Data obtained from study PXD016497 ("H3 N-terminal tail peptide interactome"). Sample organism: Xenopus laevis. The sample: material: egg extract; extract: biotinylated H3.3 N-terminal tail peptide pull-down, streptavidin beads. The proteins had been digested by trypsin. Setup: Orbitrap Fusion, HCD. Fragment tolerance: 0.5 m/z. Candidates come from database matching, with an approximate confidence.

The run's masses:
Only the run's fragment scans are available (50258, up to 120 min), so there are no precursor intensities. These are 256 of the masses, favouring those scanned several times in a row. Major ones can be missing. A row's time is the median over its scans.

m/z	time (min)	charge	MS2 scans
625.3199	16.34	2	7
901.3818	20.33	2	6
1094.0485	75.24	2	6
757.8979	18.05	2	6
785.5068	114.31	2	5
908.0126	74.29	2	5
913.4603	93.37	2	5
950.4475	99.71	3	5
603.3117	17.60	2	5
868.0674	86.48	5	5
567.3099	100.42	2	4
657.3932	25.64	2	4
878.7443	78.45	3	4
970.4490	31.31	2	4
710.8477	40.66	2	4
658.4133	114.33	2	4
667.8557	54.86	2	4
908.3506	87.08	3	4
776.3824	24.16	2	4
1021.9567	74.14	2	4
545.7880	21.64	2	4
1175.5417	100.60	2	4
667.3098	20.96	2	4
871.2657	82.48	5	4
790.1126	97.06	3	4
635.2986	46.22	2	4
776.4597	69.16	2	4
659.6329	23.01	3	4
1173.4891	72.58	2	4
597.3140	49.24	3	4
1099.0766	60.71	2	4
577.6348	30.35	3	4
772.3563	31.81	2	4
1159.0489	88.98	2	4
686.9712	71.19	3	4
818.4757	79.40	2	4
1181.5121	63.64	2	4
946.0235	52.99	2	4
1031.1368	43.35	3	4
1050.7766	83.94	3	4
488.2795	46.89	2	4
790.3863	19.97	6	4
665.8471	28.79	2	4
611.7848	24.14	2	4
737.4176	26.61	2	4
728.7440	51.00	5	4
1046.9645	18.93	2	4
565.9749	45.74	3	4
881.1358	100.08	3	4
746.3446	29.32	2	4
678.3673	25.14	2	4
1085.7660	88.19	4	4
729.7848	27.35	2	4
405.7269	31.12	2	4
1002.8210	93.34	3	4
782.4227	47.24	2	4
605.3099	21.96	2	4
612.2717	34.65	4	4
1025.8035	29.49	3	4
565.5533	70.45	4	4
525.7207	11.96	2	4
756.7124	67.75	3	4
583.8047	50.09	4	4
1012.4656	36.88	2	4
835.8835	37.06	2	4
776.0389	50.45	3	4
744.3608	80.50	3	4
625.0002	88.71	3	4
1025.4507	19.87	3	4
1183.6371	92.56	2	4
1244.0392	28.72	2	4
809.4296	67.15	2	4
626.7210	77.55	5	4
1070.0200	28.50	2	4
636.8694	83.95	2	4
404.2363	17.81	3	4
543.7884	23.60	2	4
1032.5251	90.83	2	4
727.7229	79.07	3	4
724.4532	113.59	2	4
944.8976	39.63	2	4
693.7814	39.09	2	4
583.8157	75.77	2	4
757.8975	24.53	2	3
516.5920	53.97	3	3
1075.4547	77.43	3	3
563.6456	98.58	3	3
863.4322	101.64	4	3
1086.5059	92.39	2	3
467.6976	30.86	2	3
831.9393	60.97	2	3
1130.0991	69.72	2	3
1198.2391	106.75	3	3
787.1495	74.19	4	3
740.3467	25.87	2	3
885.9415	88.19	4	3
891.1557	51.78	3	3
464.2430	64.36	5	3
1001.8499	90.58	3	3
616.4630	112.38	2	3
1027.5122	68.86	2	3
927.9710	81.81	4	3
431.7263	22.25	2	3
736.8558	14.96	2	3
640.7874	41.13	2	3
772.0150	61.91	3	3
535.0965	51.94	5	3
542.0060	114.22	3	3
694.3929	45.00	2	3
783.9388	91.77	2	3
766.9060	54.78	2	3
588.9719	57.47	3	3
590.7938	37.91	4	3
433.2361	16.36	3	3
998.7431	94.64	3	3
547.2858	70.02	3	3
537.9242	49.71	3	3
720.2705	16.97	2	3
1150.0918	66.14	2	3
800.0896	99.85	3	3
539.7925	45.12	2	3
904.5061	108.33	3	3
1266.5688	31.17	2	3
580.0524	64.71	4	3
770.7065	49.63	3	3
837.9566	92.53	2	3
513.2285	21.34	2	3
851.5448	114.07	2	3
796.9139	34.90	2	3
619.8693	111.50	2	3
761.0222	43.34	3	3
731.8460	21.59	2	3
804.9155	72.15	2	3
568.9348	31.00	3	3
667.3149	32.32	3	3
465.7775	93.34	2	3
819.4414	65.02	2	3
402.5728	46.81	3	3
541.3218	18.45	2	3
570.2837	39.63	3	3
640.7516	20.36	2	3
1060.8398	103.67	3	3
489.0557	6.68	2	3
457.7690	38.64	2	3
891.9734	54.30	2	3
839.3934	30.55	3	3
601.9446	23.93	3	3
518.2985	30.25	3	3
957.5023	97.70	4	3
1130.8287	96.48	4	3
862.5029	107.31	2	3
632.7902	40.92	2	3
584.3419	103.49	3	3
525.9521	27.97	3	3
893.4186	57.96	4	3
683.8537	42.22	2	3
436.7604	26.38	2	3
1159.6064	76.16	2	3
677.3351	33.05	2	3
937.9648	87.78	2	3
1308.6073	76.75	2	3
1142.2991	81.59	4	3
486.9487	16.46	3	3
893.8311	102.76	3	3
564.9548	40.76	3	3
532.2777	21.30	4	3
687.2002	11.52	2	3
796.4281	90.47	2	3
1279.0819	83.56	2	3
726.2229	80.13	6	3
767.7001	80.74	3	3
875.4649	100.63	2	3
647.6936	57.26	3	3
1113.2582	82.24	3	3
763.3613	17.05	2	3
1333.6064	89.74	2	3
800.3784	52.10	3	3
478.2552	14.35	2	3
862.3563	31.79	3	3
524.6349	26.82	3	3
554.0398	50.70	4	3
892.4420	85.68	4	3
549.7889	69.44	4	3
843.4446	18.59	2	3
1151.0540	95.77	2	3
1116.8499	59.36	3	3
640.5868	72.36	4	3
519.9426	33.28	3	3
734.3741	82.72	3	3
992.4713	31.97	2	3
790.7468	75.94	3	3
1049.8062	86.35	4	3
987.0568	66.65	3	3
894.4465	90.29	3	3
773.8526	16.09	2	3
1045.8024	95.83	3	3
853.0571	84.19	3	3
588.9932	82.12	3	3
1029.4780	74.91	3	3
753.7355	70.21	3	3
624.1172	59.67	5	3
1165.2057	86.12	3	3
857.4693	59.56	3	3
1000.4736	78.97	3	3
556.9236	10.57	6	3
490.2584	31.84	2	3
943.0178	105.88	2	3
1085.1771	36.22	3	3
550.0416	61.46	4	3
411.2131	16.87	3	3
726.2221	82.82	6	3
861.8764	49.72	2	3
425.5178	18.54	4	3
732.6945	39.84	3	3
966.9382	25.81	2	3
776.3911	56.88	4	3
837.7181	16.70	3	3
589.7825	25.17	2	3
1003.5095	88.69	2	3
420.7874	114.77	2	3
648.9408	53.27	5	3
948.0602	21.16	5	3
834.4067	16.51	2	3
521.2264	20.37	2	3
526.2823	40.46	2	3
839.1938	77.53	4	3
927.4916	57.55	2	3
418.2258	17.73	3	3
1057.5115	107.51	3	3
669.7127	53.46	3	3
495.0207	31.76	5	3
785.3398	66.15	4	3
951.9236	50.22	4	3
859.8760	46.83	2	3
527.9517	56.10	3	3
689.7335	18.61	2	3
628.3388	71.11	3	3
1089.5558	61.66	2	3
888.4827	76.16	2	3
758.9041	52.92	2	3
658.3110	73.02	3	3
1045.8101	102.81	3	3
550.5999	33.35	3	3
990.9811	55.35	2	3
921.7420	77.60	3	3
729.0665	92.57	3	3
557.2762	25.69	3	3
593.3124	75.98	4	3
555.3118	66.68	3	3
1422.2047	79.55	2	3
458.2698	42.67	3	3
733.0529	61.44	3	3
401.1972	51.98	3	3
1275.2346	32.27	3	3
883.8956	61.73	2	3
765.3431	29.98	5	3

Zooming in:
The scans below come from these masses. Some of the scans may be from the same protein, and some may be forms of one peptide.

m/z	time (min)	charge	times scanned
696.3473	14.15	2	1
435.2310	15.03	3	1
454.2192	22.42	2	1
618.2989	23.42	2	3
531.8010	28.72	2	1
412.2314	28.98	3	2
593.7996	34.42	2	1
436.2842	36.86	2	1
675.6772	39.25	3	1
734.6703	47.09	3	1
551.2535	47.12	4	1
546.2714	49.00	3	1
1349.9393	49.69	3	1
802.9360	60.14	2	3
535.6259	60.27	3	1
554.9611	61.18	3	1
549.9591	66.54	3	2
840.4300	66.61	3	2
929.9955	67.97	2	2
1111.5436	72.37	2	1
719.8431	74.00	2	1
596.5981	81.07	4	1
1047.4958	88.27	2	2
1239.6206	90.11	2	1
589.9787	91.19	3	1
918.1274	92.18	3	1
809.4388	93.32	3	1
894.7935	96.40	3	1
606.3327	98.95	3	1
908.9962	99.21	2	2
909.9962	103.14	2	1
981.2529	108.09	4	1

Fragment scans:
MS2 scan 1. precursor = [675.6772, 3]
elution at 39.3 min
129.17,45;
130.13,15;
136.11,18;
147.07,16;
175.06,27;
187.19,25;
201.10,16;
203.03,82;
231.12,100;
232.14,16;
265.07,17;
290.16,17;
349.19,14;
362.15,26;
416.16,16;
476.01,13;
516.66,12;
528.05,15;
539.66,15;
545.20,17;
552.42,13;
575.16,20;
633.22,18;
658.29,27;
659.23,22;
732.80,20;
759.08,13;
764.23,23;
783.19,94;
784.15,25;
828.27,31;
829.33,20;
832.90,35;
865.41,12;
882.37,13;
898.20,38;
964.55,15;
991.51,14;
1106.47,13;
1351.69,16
Candidate peptides:
1) TEMVTISDATQRTEITTK: 99%
Peak identities: {"129.17": "y1-H2O+", "147.07": "y1+", "175.06": "y3++", "203.03": "a2+", "231.12": "b2+", "349.19": "y3+", "362.15": "b3+", "539.66": "y9++", "575.16": "y10++", "658.29": "b12-H2O++ or b6-NH3+", "732.80": "y13++", "783.19": "y14++", "832.90": "y15++", "898.20": "y16++"}

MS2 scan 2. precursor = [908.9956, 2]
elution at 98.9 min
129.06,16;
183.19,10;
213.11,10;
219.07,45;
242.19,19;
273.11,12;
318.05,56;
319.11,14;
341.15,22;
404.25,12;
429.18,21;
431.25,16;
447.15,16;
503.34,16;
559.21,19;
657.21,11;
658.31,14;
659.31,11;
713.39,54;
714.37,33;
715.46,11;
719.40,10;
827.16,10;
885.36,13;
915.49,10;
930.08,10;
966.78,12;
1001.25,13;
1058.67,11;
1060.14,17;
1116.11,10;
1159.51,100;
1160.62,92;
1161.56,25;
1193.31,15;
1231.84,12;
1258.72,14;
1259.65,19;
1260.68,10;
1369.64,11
Candidate peptides:
1) AFVLQVPFSDPLVEQK: 99%
Peak identities: {"129.06": "y1-H2O+", "219.07": "b2+", "318.05": "b3+", "404.25": "y3+", "431.25": "b4+", "503.34": "y4+", "559.21": "b5+", "658.31": "b6+", "713.39": "y6+", "714.37": "y6+ iso1", "885.36": "b8-NH3+", "915.49": "y8+", "1159.51": "y10+", "1160.62": "y10+ iso1", "1258.72": "y11+", "1369.64": "y12-NH3+"}

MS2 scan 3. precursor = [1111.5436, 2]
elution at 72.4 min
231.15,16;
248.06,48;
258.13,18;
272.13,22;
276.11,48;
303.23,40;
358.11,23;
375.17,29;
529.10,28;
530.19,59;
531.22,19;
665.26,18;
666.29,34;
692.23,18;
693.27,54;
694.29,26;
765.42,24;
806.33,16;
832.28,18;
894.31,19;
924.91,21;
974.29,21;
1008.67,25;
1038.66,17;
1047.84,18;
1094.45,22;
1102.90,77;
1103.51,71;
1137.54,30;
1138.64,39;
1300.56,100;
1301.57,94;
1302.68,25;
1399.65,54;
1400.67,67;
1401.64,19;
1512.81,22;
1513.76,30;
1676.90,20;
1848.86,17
Candidate peptides:
1) QFVGDYLVYENEVTFDRK: 99%
Peak identities: {"248.06": "a2+", "258.13": "b2-H2O+", "276.11": "b2+", "303.23": "y2+", "358.11": "b3-NH3+", "375.17": "b3+", "529.10": "b5-H2O+", "530.19": "b5-NH3+", "531.22": "b5-NH3+ iso1", "666.29": "y5+", "692.23": "b6-H2O+", "693.27": "b6-NH3+", "694.29": "b6-NH3+ iso1", "765.42": "y6+", "806.33": "b7-NH3+", "894.31": "y7+ or a8+", "924.91": "y15++", "974.29": "y16++", "1008.67": "y8+", "1038.66": "b17++ or y17-H2O++", "1047.84": "y17++", "1102.90": "p-H2O++", "1103.51": "p-NH3++", "1137.54": "y9+", "1300.56": "y10+", "1301.57": "y10+ iso1", "1399.65": "y11+", "1512.81": "y12+"}

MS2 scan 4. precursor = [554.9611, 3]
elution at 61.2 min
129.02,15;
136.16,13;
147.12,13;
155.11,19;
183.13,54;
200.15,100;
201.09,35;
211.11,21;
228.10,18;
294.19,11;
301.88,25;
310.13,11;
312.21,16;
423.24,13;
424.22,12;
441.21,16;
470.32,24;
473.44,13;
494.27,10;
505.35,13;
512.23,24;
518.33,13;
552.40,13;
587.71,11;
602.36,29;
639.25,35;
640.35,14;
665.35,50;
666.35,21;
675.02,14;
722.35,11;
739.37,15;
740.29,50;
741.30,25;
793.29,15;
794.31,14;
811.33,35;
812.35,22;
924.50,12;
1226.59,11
Candidate peptides:
1) NLPLTEALATSQNYK: 99%
Peak identities: {"129.02": "y1-H2O+", "136.16": "immonium Y", "147.12": "y1+", "200.15": "a2+", "211.11": "b2-NH3+", "228.10": "b2+", "310.13": "y2+", "424.22": "y3+", "639.25": "y5+", "722.35": "y6-H2O+ or b7-NH3+", "739.37": "b7+", "740.29": "y6+", "741.30": "y6+ iso1", "793.29": "y7-H2O+", "811.33": "y7+", "812.35": "y7+ iso1", "924.50": "y8+"}

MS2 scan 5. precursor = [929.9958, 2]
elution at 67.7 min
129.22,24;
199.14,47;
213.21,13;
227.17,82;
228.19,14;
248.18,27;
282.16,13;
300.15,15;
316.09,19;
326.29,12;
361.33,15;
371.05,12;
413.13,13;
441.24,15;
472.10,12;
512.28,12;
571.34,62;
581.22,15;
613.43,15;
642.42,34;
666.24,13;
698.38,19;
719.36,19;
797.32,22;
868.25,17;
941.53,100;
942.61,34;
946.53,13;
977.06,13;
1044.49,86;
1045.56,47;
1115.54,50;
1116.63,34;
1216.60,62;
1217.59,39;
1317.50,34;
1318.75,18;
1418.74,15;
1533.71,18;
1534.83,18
Candidate peptides:
1) LIVDTTTACPSDAPIITK: 99%
Peak identities: {"199.14": "a2+", "227.17": "b2+", "248.18": "y2+", "326.29": "b3+", "361.33": "y3+", "441.24": "b4+", "571.34": "y5+", "642.42": "y6+", "797.32": "b8-H2O+", "941.53": "y9+", "942.61": "y9+ iso1", "1044.49": "y10+", "1045.56": "y10+ iso1", "1115.54": "y11+", "1116.63": "y11+ iso1", "1216.60": "y12+", "1317.50": "y13+", "1418.74": "y14+", "1533.71": "y15+", "1534.83": "y15+ iso1"}

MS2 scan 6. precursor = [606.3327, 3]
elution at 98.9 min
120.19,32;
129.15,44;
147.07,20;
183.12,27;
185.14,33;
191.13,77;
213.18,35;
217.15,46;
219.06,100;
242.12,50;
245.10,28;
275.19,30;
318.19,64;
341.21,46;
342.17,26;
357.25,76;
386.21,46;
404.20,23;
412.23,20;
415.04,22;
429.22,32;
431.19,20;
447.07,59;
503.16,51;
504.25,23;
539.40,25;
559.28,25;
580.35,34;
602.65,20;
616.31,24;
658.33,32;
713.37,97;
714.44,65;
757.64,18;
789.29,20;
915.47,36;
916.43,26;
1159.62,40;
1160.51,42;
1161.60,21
Same neutral mass as scan 2, at another charge and at about the same time. The peaks in common include that scan's b4+, b5+, b6+, y3+, y4+, y6+, y8+ and y10+.
Candidate peptides:
1) AFVLQVPFSDPLVEQK: 99%
Peak identities: {"120.19": "immonium F", "129.15": "y1-H2O+", "147.07": "y1+", "191.13": "a2+", "219.06": "b2+", "275.19": "y2+", "318.19": "b3+", "357.25": "y6++", "404.20": "y3+", "415.04": "y7++", "431.19": "b4+", "503.16": "y4+", "504.25": "y4+ iso1", "559.28": "b5+", "580.35": "y10++", "616.31": "y5+", "658.33": "b6+", "713.37": "y6+", "915.47": "y8+", "916.43": "y8+ iso1", "1159.62": "y10+"}

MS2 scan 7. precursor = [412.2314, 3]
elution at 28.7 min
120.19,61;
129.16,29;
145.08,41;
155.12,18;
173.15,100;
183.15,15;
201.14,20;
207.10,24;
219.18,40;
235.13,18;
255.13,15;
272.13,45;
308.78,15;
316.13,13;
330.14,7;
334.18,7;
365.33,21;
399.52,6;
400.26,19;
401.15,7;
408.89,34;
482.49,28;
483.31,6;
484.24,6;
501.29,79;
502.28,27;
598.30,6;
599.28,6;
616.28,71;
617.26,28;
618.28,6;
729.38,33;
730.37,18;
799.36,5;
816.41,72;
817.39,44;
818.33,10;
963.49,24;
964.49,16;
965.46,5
Candidate peptides:
1) ATVFSLDTKPR: 99%
Peak identities: {"120.19": "immonium F", "145.08": "a2+", "155.12": "b2-H2O+", "173.15": "b2+", "255.13": "y2-NH3+", "272.13": "y2+ or b3+", "308.78": "y5++", "365.33": "y6++", "400.26": "y3+", "408.89": "y7++", "482.49": "y8++ or b9++", "484.24": "y4-NH3+", "501.29": "y4+", "502.28": "y4+ iso1", "598.30": "y5-H2O+", "599.28": "y5-NH3+", "616.28": "y5+", "617.26": "y5+ iso1", "729.38": "y6+", "730.37": "y6+ iso1", "799.36": "y7-NH3+", "816.41": "y7+", "817.39": "y7+ iso1", "963.49": "y8+ or b9+"}

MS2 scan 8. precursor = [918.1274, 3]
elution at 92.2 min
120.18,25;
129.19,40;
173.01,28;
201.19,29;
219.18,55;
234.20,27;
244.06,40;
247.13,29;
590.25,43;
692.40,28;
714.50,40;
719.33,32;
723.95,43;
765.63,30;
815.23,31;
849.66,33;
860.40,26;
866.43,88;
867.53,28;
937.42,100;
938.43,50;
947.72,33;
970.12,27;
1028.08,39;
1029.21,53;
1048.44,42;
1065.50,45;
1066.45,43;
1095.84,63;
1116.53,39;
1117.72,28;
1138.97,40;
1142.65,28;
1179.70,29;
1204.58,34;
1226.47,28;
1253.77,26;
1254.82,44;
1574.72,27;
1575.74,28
Candidate peptides:
1) VFTESPDRIASIEEIQAFENELSK: 90%
Peak identities: {"120.18": "immonium F", "219.18": "a2+", "234.20": "y2+", "247.13": "b2+", "590.25": "y5+", "714.50": "b13-H2O++", "719.33": "y6+", "866.43": "y7+", "867.53": "y7+ iso1", "937.42": "y8+", "938.43": "y8+ iso1", "1048.44": "y9-NH3+", "1065.50": "y9+", "1116.53": "b10+", "1117.72": "b10+ iso1", "1138.97": "b20++ or y20++", "1253.77": "y22++", "1574.72": "b14+", "1575.74": "b14+ iso1"}

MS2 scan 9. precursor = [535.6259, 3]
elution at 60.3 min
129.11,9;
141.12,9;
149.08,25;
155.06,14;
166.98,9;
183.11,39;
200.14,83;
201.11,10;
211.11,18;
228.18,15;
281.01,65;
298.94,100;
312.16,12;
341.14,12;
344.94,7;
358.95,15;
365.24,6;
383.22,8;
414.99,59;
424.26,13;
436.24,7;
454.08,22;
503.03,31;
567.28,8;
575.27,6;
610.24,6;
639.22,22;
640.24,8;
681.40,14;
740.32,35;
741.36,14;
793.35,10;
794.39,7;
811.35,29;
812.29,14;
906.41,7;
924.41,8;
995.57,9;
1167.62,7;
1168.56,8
Candidate peptides:
1) NLPLTAALATSQNYK: 99%
Peak identities: {"129.11": "y1-H2O+", "200.14": "a2+", "211.11": "b2-NH3+", "228.18": "b2+", "341.14": "b7++", "424.26": "y3+", "575.27": "y11-H2O++", "610.24": "b6+", "639.22": "y5+", "640.24": "y5+ iso1", "681.40": "b7+", "740.32": "y6+", "741.36": "y6+ iso1", "793.35": "y7-H2O+", "811.35": "y7+", "812.29": "y7+ iso1", "906.41": "y8-H2O+", "924.41": "y8+", "995.57": "y9+", "1167.62": "y11+"}

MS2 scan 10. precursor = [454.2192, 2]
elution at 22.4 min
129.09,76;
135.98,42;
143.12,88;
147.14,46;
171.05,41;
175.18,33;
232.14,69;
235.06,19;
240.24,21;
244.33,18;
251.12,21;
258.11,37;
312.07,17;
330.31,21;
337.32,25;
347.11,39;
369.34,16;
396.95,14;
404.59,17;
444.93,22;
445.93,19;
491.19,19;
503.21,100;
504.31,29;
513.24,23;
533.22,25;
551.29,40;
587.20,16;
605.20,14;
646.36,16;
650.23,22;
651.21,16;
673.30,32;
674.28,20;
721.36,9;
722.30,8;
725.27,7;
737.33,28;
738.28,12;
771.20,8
Candidate peptides:
1) GLSM[+15.9949]GVDGR: 99%
Peak identities: {"143.12": "a2+", "171.05": "b2+", "175.18": "y1+", "232.14": "y2+", "258.11": "b3+", "347.11": "y3+", "369.34": "y7++", "503.21": "y5+", "504.31": "y5+ iso1", "533.22": "a6+", "650.23": "y6+", "737.33": "y7+", "738.28": "y7+ iso1"}

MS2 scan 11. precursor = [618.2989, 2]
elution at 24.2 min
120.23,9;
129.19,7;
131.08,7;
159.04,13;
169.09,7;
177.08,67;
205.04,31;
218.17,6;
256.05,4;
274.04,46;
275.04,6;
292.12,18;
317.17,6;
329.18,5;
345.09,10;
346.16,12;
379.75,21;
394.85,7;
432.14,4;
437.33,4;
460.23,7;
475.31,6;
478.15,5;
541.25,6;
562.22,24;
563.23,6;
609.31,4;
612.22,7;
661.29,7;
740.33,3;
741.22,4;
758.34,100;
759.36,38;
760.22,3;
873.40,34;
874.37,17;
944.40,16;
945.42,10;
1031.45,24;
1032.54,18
Candidate peptides:
1) GFSADPVSEQAK: 99%
Peak identities: {"120.23": "immonium F", "129.19": "y1-H2O+", "177.08": "a2+", "205.04": "b2+", "218.17": "y2+", "274.04": "b3-H2O+", "292.12": "b3+", "329.18": "y3-NH3+", "345.09": "b4-H2O+", "346.16": "y3+", "379.75": "y7++", "437.33": "y8++", "460.23": "b5-H2O+", "475.31": "y4+", "478.15": "b5+", "562.22": "y5+", "563.23": "y5+ iso1", "609.31": "p-H2O++", "661.29": "y6+", "740.33": "y7-H2O+", "758.34": "y7+", "759.36": "y7+ iso1", "873.40": "y8+", "874.37": "y8+ iso1", "944.40": "y9+", "945.42": "y9+ iso1", "1031.45": "y10+", "1032.54": "y10+ iso1"}

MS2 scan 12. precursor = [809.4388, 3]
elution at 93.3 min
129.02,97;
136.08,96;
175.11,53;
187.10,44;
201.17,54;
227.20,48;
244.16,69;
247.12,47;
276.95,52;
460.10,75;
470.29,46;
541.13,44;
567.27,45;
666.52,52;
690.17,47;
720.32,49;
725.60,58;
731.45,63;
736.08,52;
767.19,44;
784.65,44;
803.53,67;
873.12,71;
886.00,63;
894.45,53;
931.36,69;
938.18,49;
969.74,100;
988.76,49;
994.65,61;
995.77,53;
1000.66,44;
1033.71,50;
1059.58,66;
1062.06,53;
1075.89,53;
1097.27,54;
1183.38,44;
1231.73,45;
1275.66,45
Candidate peptides:
1) LLSVAVNPSGGTVTAQQLDTLWR: 90%
Peak identities: {"175.11": "y1+", "227.20": "b2+", "690.17": "y5+", "803.53": "y6+", "931.36": "y7+", "1033.71": "b21++", "1059.58": "y8+", "1231.73": "y10+"}

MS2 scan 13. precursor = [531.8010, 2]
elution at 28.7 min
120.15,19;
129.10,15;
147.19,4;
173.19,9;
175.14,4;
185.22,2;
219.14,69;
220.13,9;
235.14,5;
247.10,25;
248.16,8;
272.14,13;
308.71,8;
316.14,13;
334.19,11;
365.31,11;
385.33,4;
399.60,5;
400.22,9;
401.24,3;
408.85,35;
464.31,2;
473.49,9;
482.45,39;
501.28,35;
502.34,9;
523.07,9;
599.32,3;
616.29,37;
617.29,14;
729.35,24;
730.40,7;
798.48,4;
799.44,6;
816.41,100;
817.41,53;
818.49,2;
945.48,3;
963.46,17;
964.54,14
Against scan 7, this peptide measures about 172.08 Da lighter. Shared peaks include scan 7's y3+, y4+, y5+, y5++, y6+, y6++, y7+ and y7++.
Candidate peptides:
1) VFSLDTKPR: 99%
Peak identities: {"120.15": "immonium F", "175.14": "y1+", "219.14": "a2+", "247.10": "b2+", "272.14": "y2+", "308.71": "y5++", "316.14": "b3-H2O+", "334.19": "b3+", "365.31": "y6++", "400.22": "y3+", "401.24": "y3+ iso1", "408.85": "y7++", "482.45": "y8++", "501.28": "y4+", "502.34": "y4+ iso1", "523.07": "p-H2O++", "599.32": "y5-NH3+", "616.29": "y5+", "617.29": "y5+ iso1", "729.35": "y6+", "730.40": "y6+ iso1", "798.48": "y7-H2O+", "799.44": "y7-NH3+", "816.41": "y7+", "817.41": "y7+ iso1", "945.48": "y8-H2O+", "963.46": "y8+"}

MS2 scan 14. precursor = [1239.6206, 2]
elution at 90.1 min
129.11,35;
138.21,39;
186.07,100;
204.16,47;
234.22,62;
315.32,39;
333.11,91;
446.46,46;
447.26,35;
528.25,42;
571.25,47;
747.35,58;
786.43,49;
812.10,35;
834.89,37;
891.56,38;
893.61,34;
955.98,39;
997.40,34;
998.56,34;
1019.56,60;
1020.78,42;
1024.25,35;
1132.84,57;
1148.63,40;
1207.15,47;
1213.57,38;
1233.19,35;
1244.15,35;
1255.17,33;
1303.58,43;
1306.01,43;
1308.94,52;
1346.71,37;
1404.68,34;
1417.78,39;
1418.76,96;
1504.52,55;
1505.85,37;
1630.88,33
Candidate peptides:
1) ANADGVQGNFSGDLLQSGGMLIVSK: 99%
Peak identities: {"129.11": "y1-H2O+", "186.07": "b2+", "234.22": "y2+", "333.11": "y3+", "446.46": "y4+", "528.25": "b6+", "747.35": "y7+", "891.56": "y9+", "1019.56": "y10+", "1132.84": "y11+", "1346.71": "b14+", "1417.78": "y14+", "1504.52": "y15+"}

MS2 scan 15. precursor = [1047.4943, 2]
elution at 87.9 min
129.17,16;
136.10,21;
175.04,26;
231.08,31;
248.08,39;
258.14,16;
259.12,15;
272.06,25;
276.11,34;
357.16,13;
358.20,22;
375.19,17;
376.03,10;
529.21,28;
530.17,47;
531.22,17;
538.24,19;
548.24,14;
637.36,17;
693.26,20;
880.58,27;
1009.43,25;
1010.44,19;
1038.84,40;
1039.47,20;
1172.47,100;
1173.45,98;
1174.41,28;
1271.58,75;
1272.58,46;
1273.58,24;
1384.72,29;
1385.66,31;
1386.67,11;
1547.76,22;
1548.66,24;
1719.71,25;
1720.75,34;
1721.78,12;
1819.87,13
Relative to scan 3, the neutral mass is about 128.10 Da lighter. Shared peaks include that scan's b2+ and b3+. Moved by the same mass: scan 3's y2+ to 175.04 (y1+ here), y5+ to 538.24 (y4+ here), y6+ to 637.36 (y5+ here), y8+ to 880.58 (y7+ here), y9+ to 1009.43 (y8+ here).
Candidate peptides:
1) QFVGDYLVYENEVTFDR: 99%
Peak identities: {"136.10": "immonium Y", "175.04": "y1+", "248.08": "a2+", "258.14": "b2-H2O+", "272.06": "y2-H2O+", "276.11": "b2+", "357.16": "b3-H2O+", "358.20": "b3-NH3+", "375.19": "b3+", "529.21": "b5-H2O+", "530.17": "b5-NH3+", "531.22": "b5-NH3+ iso1", "538.24": "y4+", "637.36": "y5+", "693.26": "b6-NH3+", "880.58": "y7+", "1009.43": "y8+", "1010.44": "y8+ iso1", "1038.84": "p-H2O++", "1039.47": "p-NH3++", "1172.47": "y9+", "1271.58": "y10+", "1272.58": "y10+ iso1", "1384.72": "y11+", "1385.66": "y11+ iso1", "1547.76": "y12+", "1548.66": "y12+ iso1", "1719.71": "y14+"}

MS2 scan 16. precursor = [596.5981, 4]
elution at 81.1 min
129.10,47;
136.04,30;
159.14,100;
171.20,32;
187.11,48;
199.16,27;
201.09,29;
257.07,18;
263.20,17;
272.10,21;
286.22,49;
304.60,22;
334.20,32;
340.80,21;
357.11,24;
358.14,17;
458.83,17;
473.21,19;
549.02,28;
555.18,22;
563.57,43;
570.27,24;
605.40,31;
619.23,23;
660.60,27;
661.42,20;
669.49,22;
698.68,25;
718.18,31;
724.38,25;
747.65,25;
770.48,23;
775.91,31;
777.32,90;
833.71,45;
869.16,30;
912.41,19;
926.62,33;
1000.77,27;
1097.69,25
Candidate peptides:
1) SVVVFDALSQQILATLKGHTKK: 99%
Peak identities: {"129.10": "y1-H2O+", "159.14": "a2+", "187.11": "b2+", "257.07": "y4++ or y2-H2O+", "286.22": "b3+", "549.02": "y10++", "570.27": "y5+", "605.40": "y11++", "660.60": "y12-H2O++", "669.49": "y12++", "698.68": "y6+", "718.18": "b7+", "777.32": "y14++", "833.71": "y15++", "869.16": "y16++", "912.41": "y8+", "926.62": "y17++"}

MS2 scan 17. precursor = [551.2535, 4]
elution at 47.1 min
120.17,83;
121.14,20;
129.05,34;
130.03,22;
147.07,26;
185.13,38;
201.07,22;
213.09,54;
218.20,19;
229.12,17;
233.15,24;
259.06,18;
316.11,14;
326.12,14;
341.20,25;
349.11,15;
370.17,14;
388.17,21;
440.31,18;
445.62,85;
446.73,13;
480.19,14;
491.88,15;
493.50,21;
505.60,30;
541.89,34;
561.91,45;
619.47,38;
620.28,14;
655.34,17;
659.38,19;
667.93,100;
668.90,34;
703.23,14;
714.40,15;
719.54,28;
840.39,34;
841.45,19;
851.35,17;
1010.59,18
Candidate peptides:
1) FSVEEEFPDLSAHNNHMAK: 99%
Peak identities: {"120.17": "immonium F", "129.05": "y1-H2O+", "147.07": "y1+", "201.07": "y2-NH3+", "218.20": "y2+", "316.11": "b3-H2O+", "349.11": "y3+", "445.62": "y12+++", "505.60": "y9++", "561.91": "y10++", "619.47": "y11++", "667.93": "y12++", "703.23": "b6-H2O+", "714.40": "y6+", "851.35": "y7+"}

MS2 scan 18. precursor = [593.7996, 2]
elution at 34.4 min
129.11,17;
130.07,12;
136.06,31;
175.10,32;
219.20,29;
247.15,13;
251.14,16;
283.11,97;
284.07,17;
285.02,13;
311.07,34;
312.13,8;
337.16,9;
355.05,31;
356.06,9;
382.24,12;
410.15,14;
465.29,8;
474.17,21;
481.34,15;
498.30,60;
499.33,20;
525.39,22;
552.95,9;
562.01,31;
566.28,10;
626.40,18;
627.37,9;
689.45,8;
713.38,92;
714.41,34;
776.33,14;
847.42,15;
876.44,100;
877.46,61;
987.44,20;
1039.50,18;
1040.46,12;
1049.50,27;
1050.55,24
Candidate peptides:
1) M[+15.9949]YYSQPLIR: 99%
Peak identities: {"136.06": "immonium Y", "175.10": "y1+", "283.11": "a2+", "311.07": "b2+", "474.17": "b3+", "481.34": "y4-NH3+", "498.30": "y4+", "499.33": "y4+ iso1", "626.40": "y5+", "627.37": "y5+ iso1", "713.38": "y6+", "714.41": "y6+ iso1", "876.44": "y7+", "877.46": "y7+ iso1", "1039.50": "y8+", "1040.46": "y8+ iso1"}

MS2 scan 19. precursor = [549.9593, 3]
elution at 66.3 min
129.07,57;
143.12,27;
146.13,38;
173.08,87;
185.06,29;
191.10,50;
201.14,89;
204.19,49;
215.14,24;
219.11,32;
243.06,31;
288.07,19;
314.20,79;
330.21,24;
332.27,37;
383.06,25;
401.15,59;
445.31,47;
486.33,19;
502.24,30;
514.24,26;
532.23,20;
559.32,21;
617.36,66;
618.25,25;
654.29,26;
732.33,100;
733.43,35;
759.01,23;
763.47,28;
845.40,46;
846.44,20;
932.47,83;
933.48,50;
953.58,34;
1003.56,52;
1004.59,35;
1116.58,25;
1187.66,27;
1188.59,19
Candidate peptides:
1) MSIEALASLDGDLKGK: 99%
Peak identities: {"129.07": "y1-H2O+", "191.10": "a2+", "204.19": "y2+", "219.11": "b2+", "314.20": "y3-H2O+ or b3-H2O+", "332.27": "y3+", "445.31": "y4+", "502.24": "y10++", "514.24": "b5-H2O+", "532.23": "b5+", "617.36": "y6+", "618.25": "y6+ iso1", "732.33": "y7+", "733.43": "y7+ iso1", "759.01": "y15++", "845.40": "y8+", "846.44": "y8+ iso1", "932.47": "y9+", "933.48": "y9+ iso1", "1003.56": "y10+", "1004.59": "y10+ iso1", "1116.58": "y11+", "1187.66": "y12+", "1188.59": "y12+ iso1"}

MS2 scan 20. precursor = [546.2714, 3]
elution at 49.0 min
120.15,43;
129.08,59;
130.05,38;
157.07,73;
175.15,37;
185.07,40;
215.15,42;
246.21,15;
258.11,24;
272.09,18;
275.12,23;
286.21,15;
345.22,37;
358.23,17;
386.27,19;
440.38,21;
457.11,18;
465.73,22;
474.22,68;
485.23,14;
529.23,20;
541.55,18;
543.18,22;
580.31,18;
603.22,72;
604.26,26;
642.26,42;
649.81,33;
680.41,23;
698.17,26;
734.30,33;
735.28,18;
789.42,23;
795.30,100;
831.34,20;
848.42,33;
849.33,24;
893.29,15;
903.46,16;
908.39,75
Candidate peptides:
1) VKGDEIFNMEEGIR: 99%
Peak identities: {"120.15": "immonium F", "157.07": "y1-H2O+", "175.15": "y1+", "345.22": "y3+", "386.27": "b7-H2O++", "474.22": "y4+", "529.23": "b5+", "603.22": "y5+", "604.26": "y5+ iso1", "642.26": "b6+", "734.30": "y6+", "735.28": "y6+ iso1", "789.42": "b7+", "831.34": "y7-NH3+", "848.42": "y7+", "903.46": "b8+"}

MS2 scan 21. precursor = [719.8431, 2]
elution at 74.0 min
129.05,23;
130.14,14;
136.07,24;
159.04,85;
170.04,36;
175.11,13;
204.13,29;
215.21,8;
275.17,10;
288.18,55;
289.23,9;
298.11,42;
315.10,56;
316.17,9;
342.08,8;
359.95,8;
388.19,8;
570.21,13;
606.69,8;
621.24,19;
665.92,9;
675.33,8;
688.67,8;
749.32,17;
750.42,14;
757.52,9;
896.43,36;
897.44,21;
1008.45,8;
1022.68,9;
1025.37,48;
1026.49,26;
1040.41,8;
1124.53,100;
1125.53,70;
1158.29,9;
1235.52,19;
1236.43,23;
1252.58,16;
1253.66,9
Candidate peptides:
1) WQVEFQMSDLR: 99%
Peak identities: {"175.11": "y1+", "288.18": "y2+", "298.11": "b2-NH3+", "315.10": "b2+", "621.24": "y5+", "749.32": "y6+", "896.43": "y7+", "897.44": "y7+ iso1", "1025.37": "y8+", "1026.49": "y8+ iso1", "1124.53": "y9+", "1125.53": "y9+ iso1", "1235.52": "y10-NH3+", "1252.58": "y10+", "1253.66": "y10+ iso1"}

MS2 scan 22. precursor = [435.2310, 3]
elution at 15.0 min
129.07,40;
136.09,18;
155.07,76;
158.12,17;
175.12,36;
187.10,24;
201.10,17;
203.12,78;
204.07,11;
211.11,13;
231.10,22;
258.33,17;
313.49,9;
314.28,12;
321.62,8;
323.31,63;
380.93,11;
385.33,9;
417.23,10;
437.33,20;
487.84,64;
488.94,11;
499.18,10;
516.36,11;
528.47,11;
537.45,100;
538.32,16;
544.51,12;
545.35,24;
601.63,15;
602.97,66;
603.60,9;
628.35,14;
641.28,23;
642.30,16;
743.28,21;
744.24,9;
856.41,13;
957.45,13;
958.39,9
Candidate peptides:
1) VMVTLDEANRR: 99%
Peak identities: {"158.12": "y1-NH3+", "175.12": "y1+", "203.12": "a2+", "231.10": "b2+", "314.28": "y2-NH3+ or y5-H2O++", "323.31": "y5++", "380.93": "y6++", "437.33": "y7++", "487.84": "y8++", "499.18": "y4-NH3+", "516.36": "y4+", "528.47": "y9-H2O++", "537.45": "y9++", "544.51": "b5+", "602.97": "y10++", "628.35": "y5-NH3+"}

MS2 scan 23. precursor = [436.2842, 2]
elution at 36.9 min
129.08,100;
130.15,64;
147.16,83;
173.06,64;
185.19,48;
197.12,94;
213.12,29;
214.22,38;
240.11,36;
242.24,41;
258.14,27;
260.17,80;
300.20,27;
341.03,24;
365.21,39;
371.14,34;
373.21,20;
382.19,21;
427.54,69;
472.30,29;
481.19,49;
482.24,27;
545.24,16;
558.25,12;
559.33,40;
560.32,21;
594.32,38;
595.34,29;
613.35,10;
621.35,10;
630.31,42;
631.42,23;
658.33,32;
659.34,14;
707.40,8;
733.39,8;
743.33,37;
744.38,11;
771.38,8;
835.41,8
Candidate peptides:
1) QLASVILK: 99%
Peak identities: {"129.08": "y1-H2O+", "147.16": "y1+", "214.22": "a2+", "242.24": "b2+", "260.17": "y2+", "373.21": "y3+", "382.19": "b4-H2O+", "427.54": "p-H2O++", "472.30": "y4+", "481.19": "b5-H2O+", "559.33": "y5+", "594.32": "b6-H2O+", "613.35": "y6-NH3+", "630.31": "y6+", "631.42": "y6+ iso1", "707.40": "b7-H2O+", "743.33": "y7+", "744.38": "y7+ iso1"}

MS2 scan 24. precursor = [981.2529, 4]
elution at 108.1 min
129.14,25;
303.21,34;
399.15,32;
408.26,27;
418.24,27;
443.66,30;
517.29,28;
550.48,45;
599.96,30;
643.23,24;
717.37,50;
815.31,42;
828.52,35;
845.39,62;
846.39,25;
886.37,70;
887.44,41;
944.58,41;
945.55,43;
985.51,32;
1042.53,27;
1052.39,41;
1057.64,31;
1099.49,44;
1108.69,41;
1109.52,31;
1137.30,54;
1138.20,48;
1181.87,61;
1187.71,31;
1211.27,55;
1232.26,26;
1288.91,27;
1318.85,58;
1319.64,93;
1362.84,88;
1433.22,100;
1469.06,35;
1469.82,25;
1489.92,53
Candidate peptides:
1) RGTGGVDTAAVGGVFDVSN[+0.9840]ADRLGFSEVELVQTVVDGVK: 75%
Peak identities: {"129.14": "a1+ or y1-H2O+", "303.21": "y3+", "408.26": "b9++", "418.24": "y4+", "443.66": "b10++", "517.29": "y5+", "550.48": "b13++", "599.96": "b14++", "643.23": "b7+", "717.37": "y7+", "815.31": "b9+", "845.39": "y8+", "846.39": "y8+ iso1", "886.37": "b10+", "887.44": "b10+ iso1", "944.58": "y9+", "985.51": "b11+", "1042.53": "b12+", "1052.39": "b22++", "1057.64": "y10+", "1099.49": "b13+", "1137.30": "b24++", "1181.87": "y22++", "1211.27": "b25++", "1288.91": "y24++", "1318.85": "b27++", "1362.84": "y25++", "1433.22": "b29++", "1469.06": "y28++", "1489.92": "b30++"}

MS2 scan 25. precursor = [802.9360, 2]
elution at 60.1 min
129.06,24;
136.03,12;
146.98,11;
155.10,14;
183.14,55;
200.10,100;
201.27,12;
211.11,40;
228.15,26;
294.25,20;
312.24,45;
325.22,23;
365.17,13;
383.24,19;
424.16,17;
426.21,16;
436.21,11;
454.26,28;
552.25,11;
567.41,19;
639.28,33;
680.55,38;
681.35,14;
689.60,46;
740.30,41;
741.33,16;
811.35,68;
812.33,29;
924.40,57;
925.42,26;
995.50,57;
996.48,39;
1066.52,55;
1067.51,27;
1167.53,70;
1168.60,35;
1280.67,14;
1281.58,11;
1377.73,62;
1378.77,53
The same neutral mass as scan 9, at another charge and at about the same time. Recurring here: scan 9's b2+, y3+, y5+, y6+, y7+, y8+, y9+ and y11+.
Candidate peptides:
1) NLPLTAALATSQNYK: 99%
Peak identities: {"129.06": "y1-H2O+", "136.03": "immonium Y", "146.98": "y1+", "200.10": "a2+", "211.11": "b2-NH3+", "228.15": "b2+", "325.22": "b3+", "424.16": "y3+", "552.25": "y4+", "639.28": "y5+", "689.60": "y13++", "740.30": "y6+", "741.33": "y6+ iso1", "811.35": "y7+", "812.33": "y7+ iso1", "924.40": "y8+", "925.42": "y8+ iso1", "995.50": "y9+", "996.48": "y9+ iso1", "1066.52": "y10+", "1067.51": "y10+ iso1", "1167.53": "y11+", "1168.60": "y11+ iso1", "1280.67": "y12+", "1281.58": "y12+ iso1", "1377.73": "y13+", "1378.77": "y13+ iso1"}

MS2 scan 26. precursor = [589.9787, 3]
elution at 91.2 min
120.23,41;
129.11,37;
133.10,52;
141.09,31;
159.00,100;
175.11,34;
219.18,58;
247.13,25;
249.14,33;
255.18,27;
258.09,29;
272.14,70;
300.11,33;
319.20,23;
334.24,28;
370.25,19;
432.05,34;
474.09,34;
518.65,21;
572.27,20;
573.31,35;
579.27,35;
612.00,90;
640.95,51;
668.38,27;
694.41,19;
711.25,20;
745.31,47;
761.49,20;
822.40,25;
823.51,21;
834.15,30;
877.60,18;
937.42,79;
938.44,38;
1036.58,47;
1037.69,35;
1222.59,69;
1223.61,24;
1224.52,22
Candidate peptides:
1) VFWIWVDKDFIGSR: 99%
Peak identities: {"120.23": "immonium F", "159.00": "immonium W", "175.11": "y1+", "219.18": "a2+", "247.13": "b2+", "319.20": "y3+", "432.05": "y4+", "474.09": "b7++", "518.65": "y9++", "579.27": "y5+", "612.00": "y10++", "668.38": "y11++", "694.41": "y6+", "761.49": "y12++", "822.40": "y7+", "937.42": "y8+", "938.44": "y8+ iso1", "1036.58": "y9+", "1037.69": "y9+ iso1", "1222.59": "y10+", "1223.61": "y10+ iso1"}

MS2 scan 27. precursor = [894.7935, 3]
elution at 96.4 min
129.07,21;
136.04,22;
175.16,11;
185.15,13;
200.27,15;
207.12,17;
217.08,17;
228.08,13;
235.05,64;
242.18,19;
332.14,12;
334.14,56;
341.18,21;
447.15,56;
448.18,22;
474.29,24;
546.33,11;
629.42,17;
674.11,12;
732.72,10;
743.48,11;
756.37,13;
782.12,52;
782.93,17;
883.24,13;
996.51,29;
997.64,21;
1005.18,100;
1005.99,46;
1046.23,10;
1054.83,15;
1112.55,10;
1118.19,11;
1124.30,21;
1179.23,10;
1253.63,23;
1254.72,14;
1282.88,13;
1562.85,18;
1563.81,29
Candidate peptides:
1) AYVLQVPFSDPLVEQMYLDGNKR: 99%
Peak identities: {"136.04": "immonium Y", "175.16": "y1+", "207.12": "a2+", "217.08": "b2-H2O+", "235.05": "b2+", "334.14": "b3+", "447.15": "b4+", "448.18": "b4+ iso1", "474.29": "y4+", "743.48": "a7+", "782.12": "y13++", "883.24": "y15++", "996.51": "y8+", "997.64": "y8+ iso1", "1005.18": "y17++", "1054.83": "y18++", "1253.63": "y10+", "1562.85": "y13+"}

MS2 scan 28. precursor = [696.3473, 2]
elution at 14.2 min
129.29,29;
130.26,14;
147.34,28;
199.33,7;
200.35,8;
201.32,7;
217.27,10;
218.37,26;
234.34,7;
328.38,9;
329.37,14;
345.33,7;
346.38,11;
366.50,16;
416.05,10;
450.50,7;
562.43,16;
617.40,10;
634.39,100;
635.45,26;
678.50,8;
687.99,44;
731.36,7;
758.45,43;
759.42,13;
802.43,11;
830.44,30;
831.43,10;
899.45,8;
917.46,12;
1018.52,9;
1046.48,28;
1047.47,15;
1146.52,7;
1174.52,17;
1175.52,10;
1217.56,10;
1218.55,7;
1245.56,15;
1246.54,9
Against scan 11, this peptide measures about 156.10 Da heavier. Recurring here: that scan's y2+, y3+, y5+ and y7+. Moved by the same mass: that scan's b5+ to 634.39 (b6+ here).
Candidate peptides:
1) RGFSADPVSEQAK: 99%
Peak identities: {"129.29": "a1+ or y1-H2O+", "147.34": "y1+", "218.37": "y2+", "328.38": "y3-H2O+", "329.37": "y3-NH3+", "346.38": "y3+", "366.50": "b7++", "416.05": "b8++", "450.50": "b9-H2O++", "562.43": "y5+", "617.40": "b6-NH3+", "634.39": "b6+", "635.45": "b6+ iso1", "731.36": "b7+", "758.45": "y7+", "759.42": "y7+ iso1", "802.43": "a8+", "830.44": "b8+", "831.43": "b8+ iso1", "899.45": "b9-H2O+", "917.46": "b9+", "1018.52": "a10+", "1046.48": "b10+", "1047.47": "b10+ iso1", "1146.52": "a11+", "1174.52": "b11+", "1175.52": "b11+ iso1", "1217.56": "y12-H2O+ or a12+", "1245.56": "b12+", "1246.54": "b12+ iso1"}

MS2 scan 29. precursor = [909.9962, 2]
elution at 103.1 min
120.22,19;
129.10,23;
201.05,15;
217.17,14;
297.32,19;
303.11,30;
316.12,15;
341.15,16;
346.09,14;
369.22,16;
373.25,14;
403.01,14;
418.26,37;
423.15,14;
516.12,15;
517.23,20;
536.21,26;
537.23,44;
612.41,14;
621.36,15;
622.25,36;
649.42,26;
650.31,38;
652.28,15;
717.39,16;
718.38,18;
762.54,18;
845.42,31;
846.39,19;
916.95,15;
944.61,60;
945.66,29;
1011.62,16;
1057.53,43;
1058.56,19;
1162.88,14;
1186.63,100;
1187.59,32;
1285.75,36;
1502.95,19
Candidate peptides:
1) LGFSEVELVQTVVDGVK: 99%
Peak identities: {"120.22": "immonium F", "129.10": "y1-H2O+", "303.11": "y3+", "418.26": "y4+", "423.15": "y8++", "516.12": "b5-H2O+", "517.23": "y5+", "717.39": "y7+", "762.54": "b7+", "845.42": "y8+", "846.39": "y8+ iso1", "944.61": "y9+", "945.66": "y9+ iso1", "1057.53": "y10+", "1058.56": "y10+ iso1", "1186.63": "y11+", "1187.59": "y11+ iso1", "1285.75": "y12+"}

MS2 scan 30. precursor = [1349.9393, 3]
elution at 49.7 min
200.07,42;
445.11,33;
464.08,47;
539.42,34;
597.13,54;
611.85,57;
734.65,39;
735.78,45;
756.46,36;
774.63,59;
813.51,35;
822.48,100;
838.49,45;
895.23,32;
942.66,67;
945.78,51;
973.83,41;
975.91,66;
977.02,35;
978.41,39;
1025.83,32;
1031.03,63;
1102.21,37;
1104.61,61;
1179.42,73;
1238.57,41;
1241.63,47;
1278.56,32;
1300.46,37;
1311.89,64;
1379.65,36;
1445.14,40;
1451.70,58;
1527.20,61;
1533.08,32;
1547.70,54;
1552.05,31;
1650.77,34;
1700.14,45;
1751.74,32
Candidate peptides:
1) [+42.0106]-TTEATSGIELNDSRQPEDQEEQPATSSEESQQVQEK: 90%
Peak identities: {"445.11": "b4+", "774.63": "y14++", "838.49": "y15++", "1104.61": "y9+", "1278.56": "y11+", "1379.65": "y12+", "1445.14": "y25++", "1547.70": "y14+", "1751.74": "y31++"}

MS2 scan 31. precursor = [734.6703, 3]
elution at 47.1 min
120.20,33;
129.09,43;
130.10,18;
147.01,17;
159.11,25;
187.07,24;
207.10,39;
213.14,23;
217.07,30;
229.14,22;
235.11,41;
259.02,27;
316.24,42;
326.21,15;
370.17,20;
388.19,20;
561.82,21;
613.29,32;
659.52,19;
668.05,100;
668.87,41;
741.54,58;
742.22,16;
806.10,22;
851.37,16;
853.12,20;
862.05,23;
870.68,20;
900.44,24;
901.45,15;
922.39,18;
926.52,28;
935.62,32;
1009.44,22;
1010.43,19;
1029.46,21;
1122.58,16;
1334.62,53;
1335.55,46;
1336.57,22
The same neutral mass as scan 17, at another charge and at about the same time. The peaks in common include scan 17's y1+, y7+, y10++ and y12++.
Candidate peptides:
1) FSVEEEFPDLSAHNNHMAK: 99%
Peak identities: {"120.20": "immonium F", "129.09": "y1-H2O+", "147.01": "y1+", "207.10": "a2+", "217.07": "b2-H2O+", "235.11": "b2+", "316.24": "b3-H2O+", "561.82": "y10++", "668.05": "y12++", "741.54": "y13++", "806.10": "y14++", "851.37": "y7+", "870.68": "y15++", "922.39": "y8+", "1009.44": "y9+", "1122.58": "y10+", "1334.62": "y12+", "1335.55": "y12+ iso1"}

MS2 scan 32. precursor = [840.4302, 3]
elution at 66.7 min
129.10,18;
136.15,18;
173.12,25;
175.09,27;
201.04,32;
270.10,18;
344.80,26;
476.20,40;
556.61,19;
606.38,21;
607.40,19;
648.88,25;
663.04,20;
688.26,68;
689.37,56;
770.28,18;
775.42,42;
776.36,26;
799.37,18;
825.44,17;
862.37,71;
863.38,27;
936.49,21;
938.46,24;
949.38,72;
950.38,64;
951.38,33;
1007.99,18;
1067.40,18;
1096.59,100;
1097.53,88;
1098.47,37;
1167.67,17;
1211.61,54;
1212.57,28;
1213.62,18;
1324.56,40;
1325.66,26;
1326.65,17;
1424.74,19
Candidate peptides:
1) VTSVVFHPSQELVFSSSPDSTIR: 99%
Peak identities: {"173.12": "a2+", "175.09": "y1+", "201.04": "b2+", "270.10": "b3-H2O+ or y2-H2O+", "344.80": "y6++", "476.20": "y4+", "606.38": "b11++", "663.04": "b12++", "688.26": "y6+", "770.28": "b7+", "775.42": "y7+", "776.36": "y7+ iso1", "862.37": "y8+", "863.38": "y8+ iso1", "936.49": "b9-H2O+", "949.38": "y9+", "1067.40": "y19++", "1096.59": "y10+", "1097.53": "y10+ iso1", "1211.61": "b11+", "1212.57": "b11+ iso1", "1324.56": "b12+", "1325.66": "b12+ iso1"}

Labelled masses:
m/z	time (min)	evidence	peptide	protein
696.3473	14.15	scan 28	RGFSADPVSEQAK	a variant or close relative of zpy1.L
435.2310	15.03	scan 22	VMVTLDEANRR	zpy1.L
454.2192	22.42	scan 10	GLSM[+15.9949]GVDGR	zpy1.L
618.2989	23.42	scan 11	GFSADPVSEQAK	a variant or close relative of zpy1.L
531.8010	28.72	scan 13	VFSLDTKPR	zpy1.L
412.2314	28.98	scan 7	ATVFSLDTKPR	zpy1.L
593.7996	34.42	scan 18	M[+15.9949]YYSQPLIR	zpy1.L
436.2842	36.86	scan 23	QLASVILK	ipo9.L
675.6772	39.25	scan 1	TEMVTISDATQRTEITTK	FERM domain-containing protein (A0A974CWR7)
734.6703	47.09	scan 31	FSVEEEFPDLSAHNNHMAK	a variant or close relative of ckb.L
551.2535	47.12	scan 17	FSVEEEFPDLSAHNNHMAK	a variant or close relative of ckb.L
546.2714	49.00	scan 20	VKGDEIFNMEEGIR	ipo9.L
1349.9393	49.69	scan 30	[+42.0106]-TTEATSGIELNDSRQPEDQEEQPATSSEESQQVQEK	FERM domain-containing protein (A0A974CWR7)
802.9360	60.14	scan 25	NLPLTAALATSQNYK	zpy1.L
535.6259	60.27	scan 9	NLPLTAALATSQNYK	zpy1.L
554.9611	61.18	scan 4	NLPLTEALATSQNYK	a variant or close relative of zpy1.L
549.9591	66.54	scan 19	MSIEALASLDGDLKGK	ckb.L
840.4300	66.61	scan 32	VTSVVFHPSQELVFSSSPDSTIR	Pre-mRNA-processing factor 19 (A0A1L8FFG3)
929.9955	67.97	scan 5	LIVDTTTACPSDAPIITK	zpy1.L
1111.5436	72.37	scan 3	QFVGDYLVYENEVTFDRK	zpy1.L
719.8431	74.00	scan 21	WQVEFQMSDLR	zpy1.L
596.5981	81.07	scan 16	SVVVFDALSQQILATLKGHTKK	Pre-mRNA-processing factor 19 (A0A1L8FFG3)
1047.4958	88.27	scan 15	QFVGDYLVYENEVTFDR	zpy1.L
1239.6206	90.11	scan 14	ANADGVQGNFSGDLLQSGGMLIVSK	prxl2b
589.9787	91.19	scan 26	VFWIWVDKDFIGSR	zpy1.L
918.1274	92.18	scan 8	VFTESPDRIASIEEIQAFENELSK	plaa
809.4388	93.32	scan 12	LLSVAVNPSGGTVTAQQLDTLWR	plaa
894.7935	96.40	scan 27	AYVLQVPFSDPLVEQMYLDGNKR	zpy1.L
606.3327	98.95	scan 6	AFVLQVPFSDPLVEQK	a variant or close relative of zpy1.L
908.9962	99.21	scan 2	AFVLQVPFSDPLVEQK	a variant or close relative of zpy1.L
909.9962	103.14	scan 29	LGFSEVELVQTVVDGVK	a variant or close relative of ckb.L
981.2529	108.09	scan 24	RGTGGVDTAAVGGVFDVSN[+0.9840]ADRLGFSEVELVQTVVDGVK (uncertain)	a variant or close relative of ckb.L, if the peptide is right

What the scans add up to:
- Scans 1 and 30: 2 peptides of FERM domain-containing protein (XELAEV_18026974mg, A0A974CWR7). These scans cover residues 2-37 and 835-852 of its 966 residues.
- Scans 2, 3, 4, 5, 6, 7, 9, 10, 11, 13, 15, 18, 21, 22, 25, 26, 27 and 28: 16 peptides of Uncharacterized protein zpy1.L isoform X1 (zpy1.L, A0A8J0USK1) or of its close relatives.
- Scans 8 and 12: 2 peptides of Phospholipase A-2-activating protein (plaa, Q6GM65). These scans cover residues 302-325 and 583-605 of its 799 residues.
- Scans 16 and 32: 2 peptides of Pre-mRNA-processing factor 19 (LOC108697536, A0A1L8FFG3). These scans cover residues 245-289 of its 504 residues.
- Scans 17, 19, 29 and 31: 3 peptides of creatine kinase (ckb.L, A0A974C888) or of its close relatives. Scan 24 may belong here too.
- Scans 20 and 23: 2 peptides of Importin 9 L homeolog isoform X1 (ipo9.L, A0A8J0UEZ2). These scans cover residues 70-77 and 877-890 of its 1034 residues.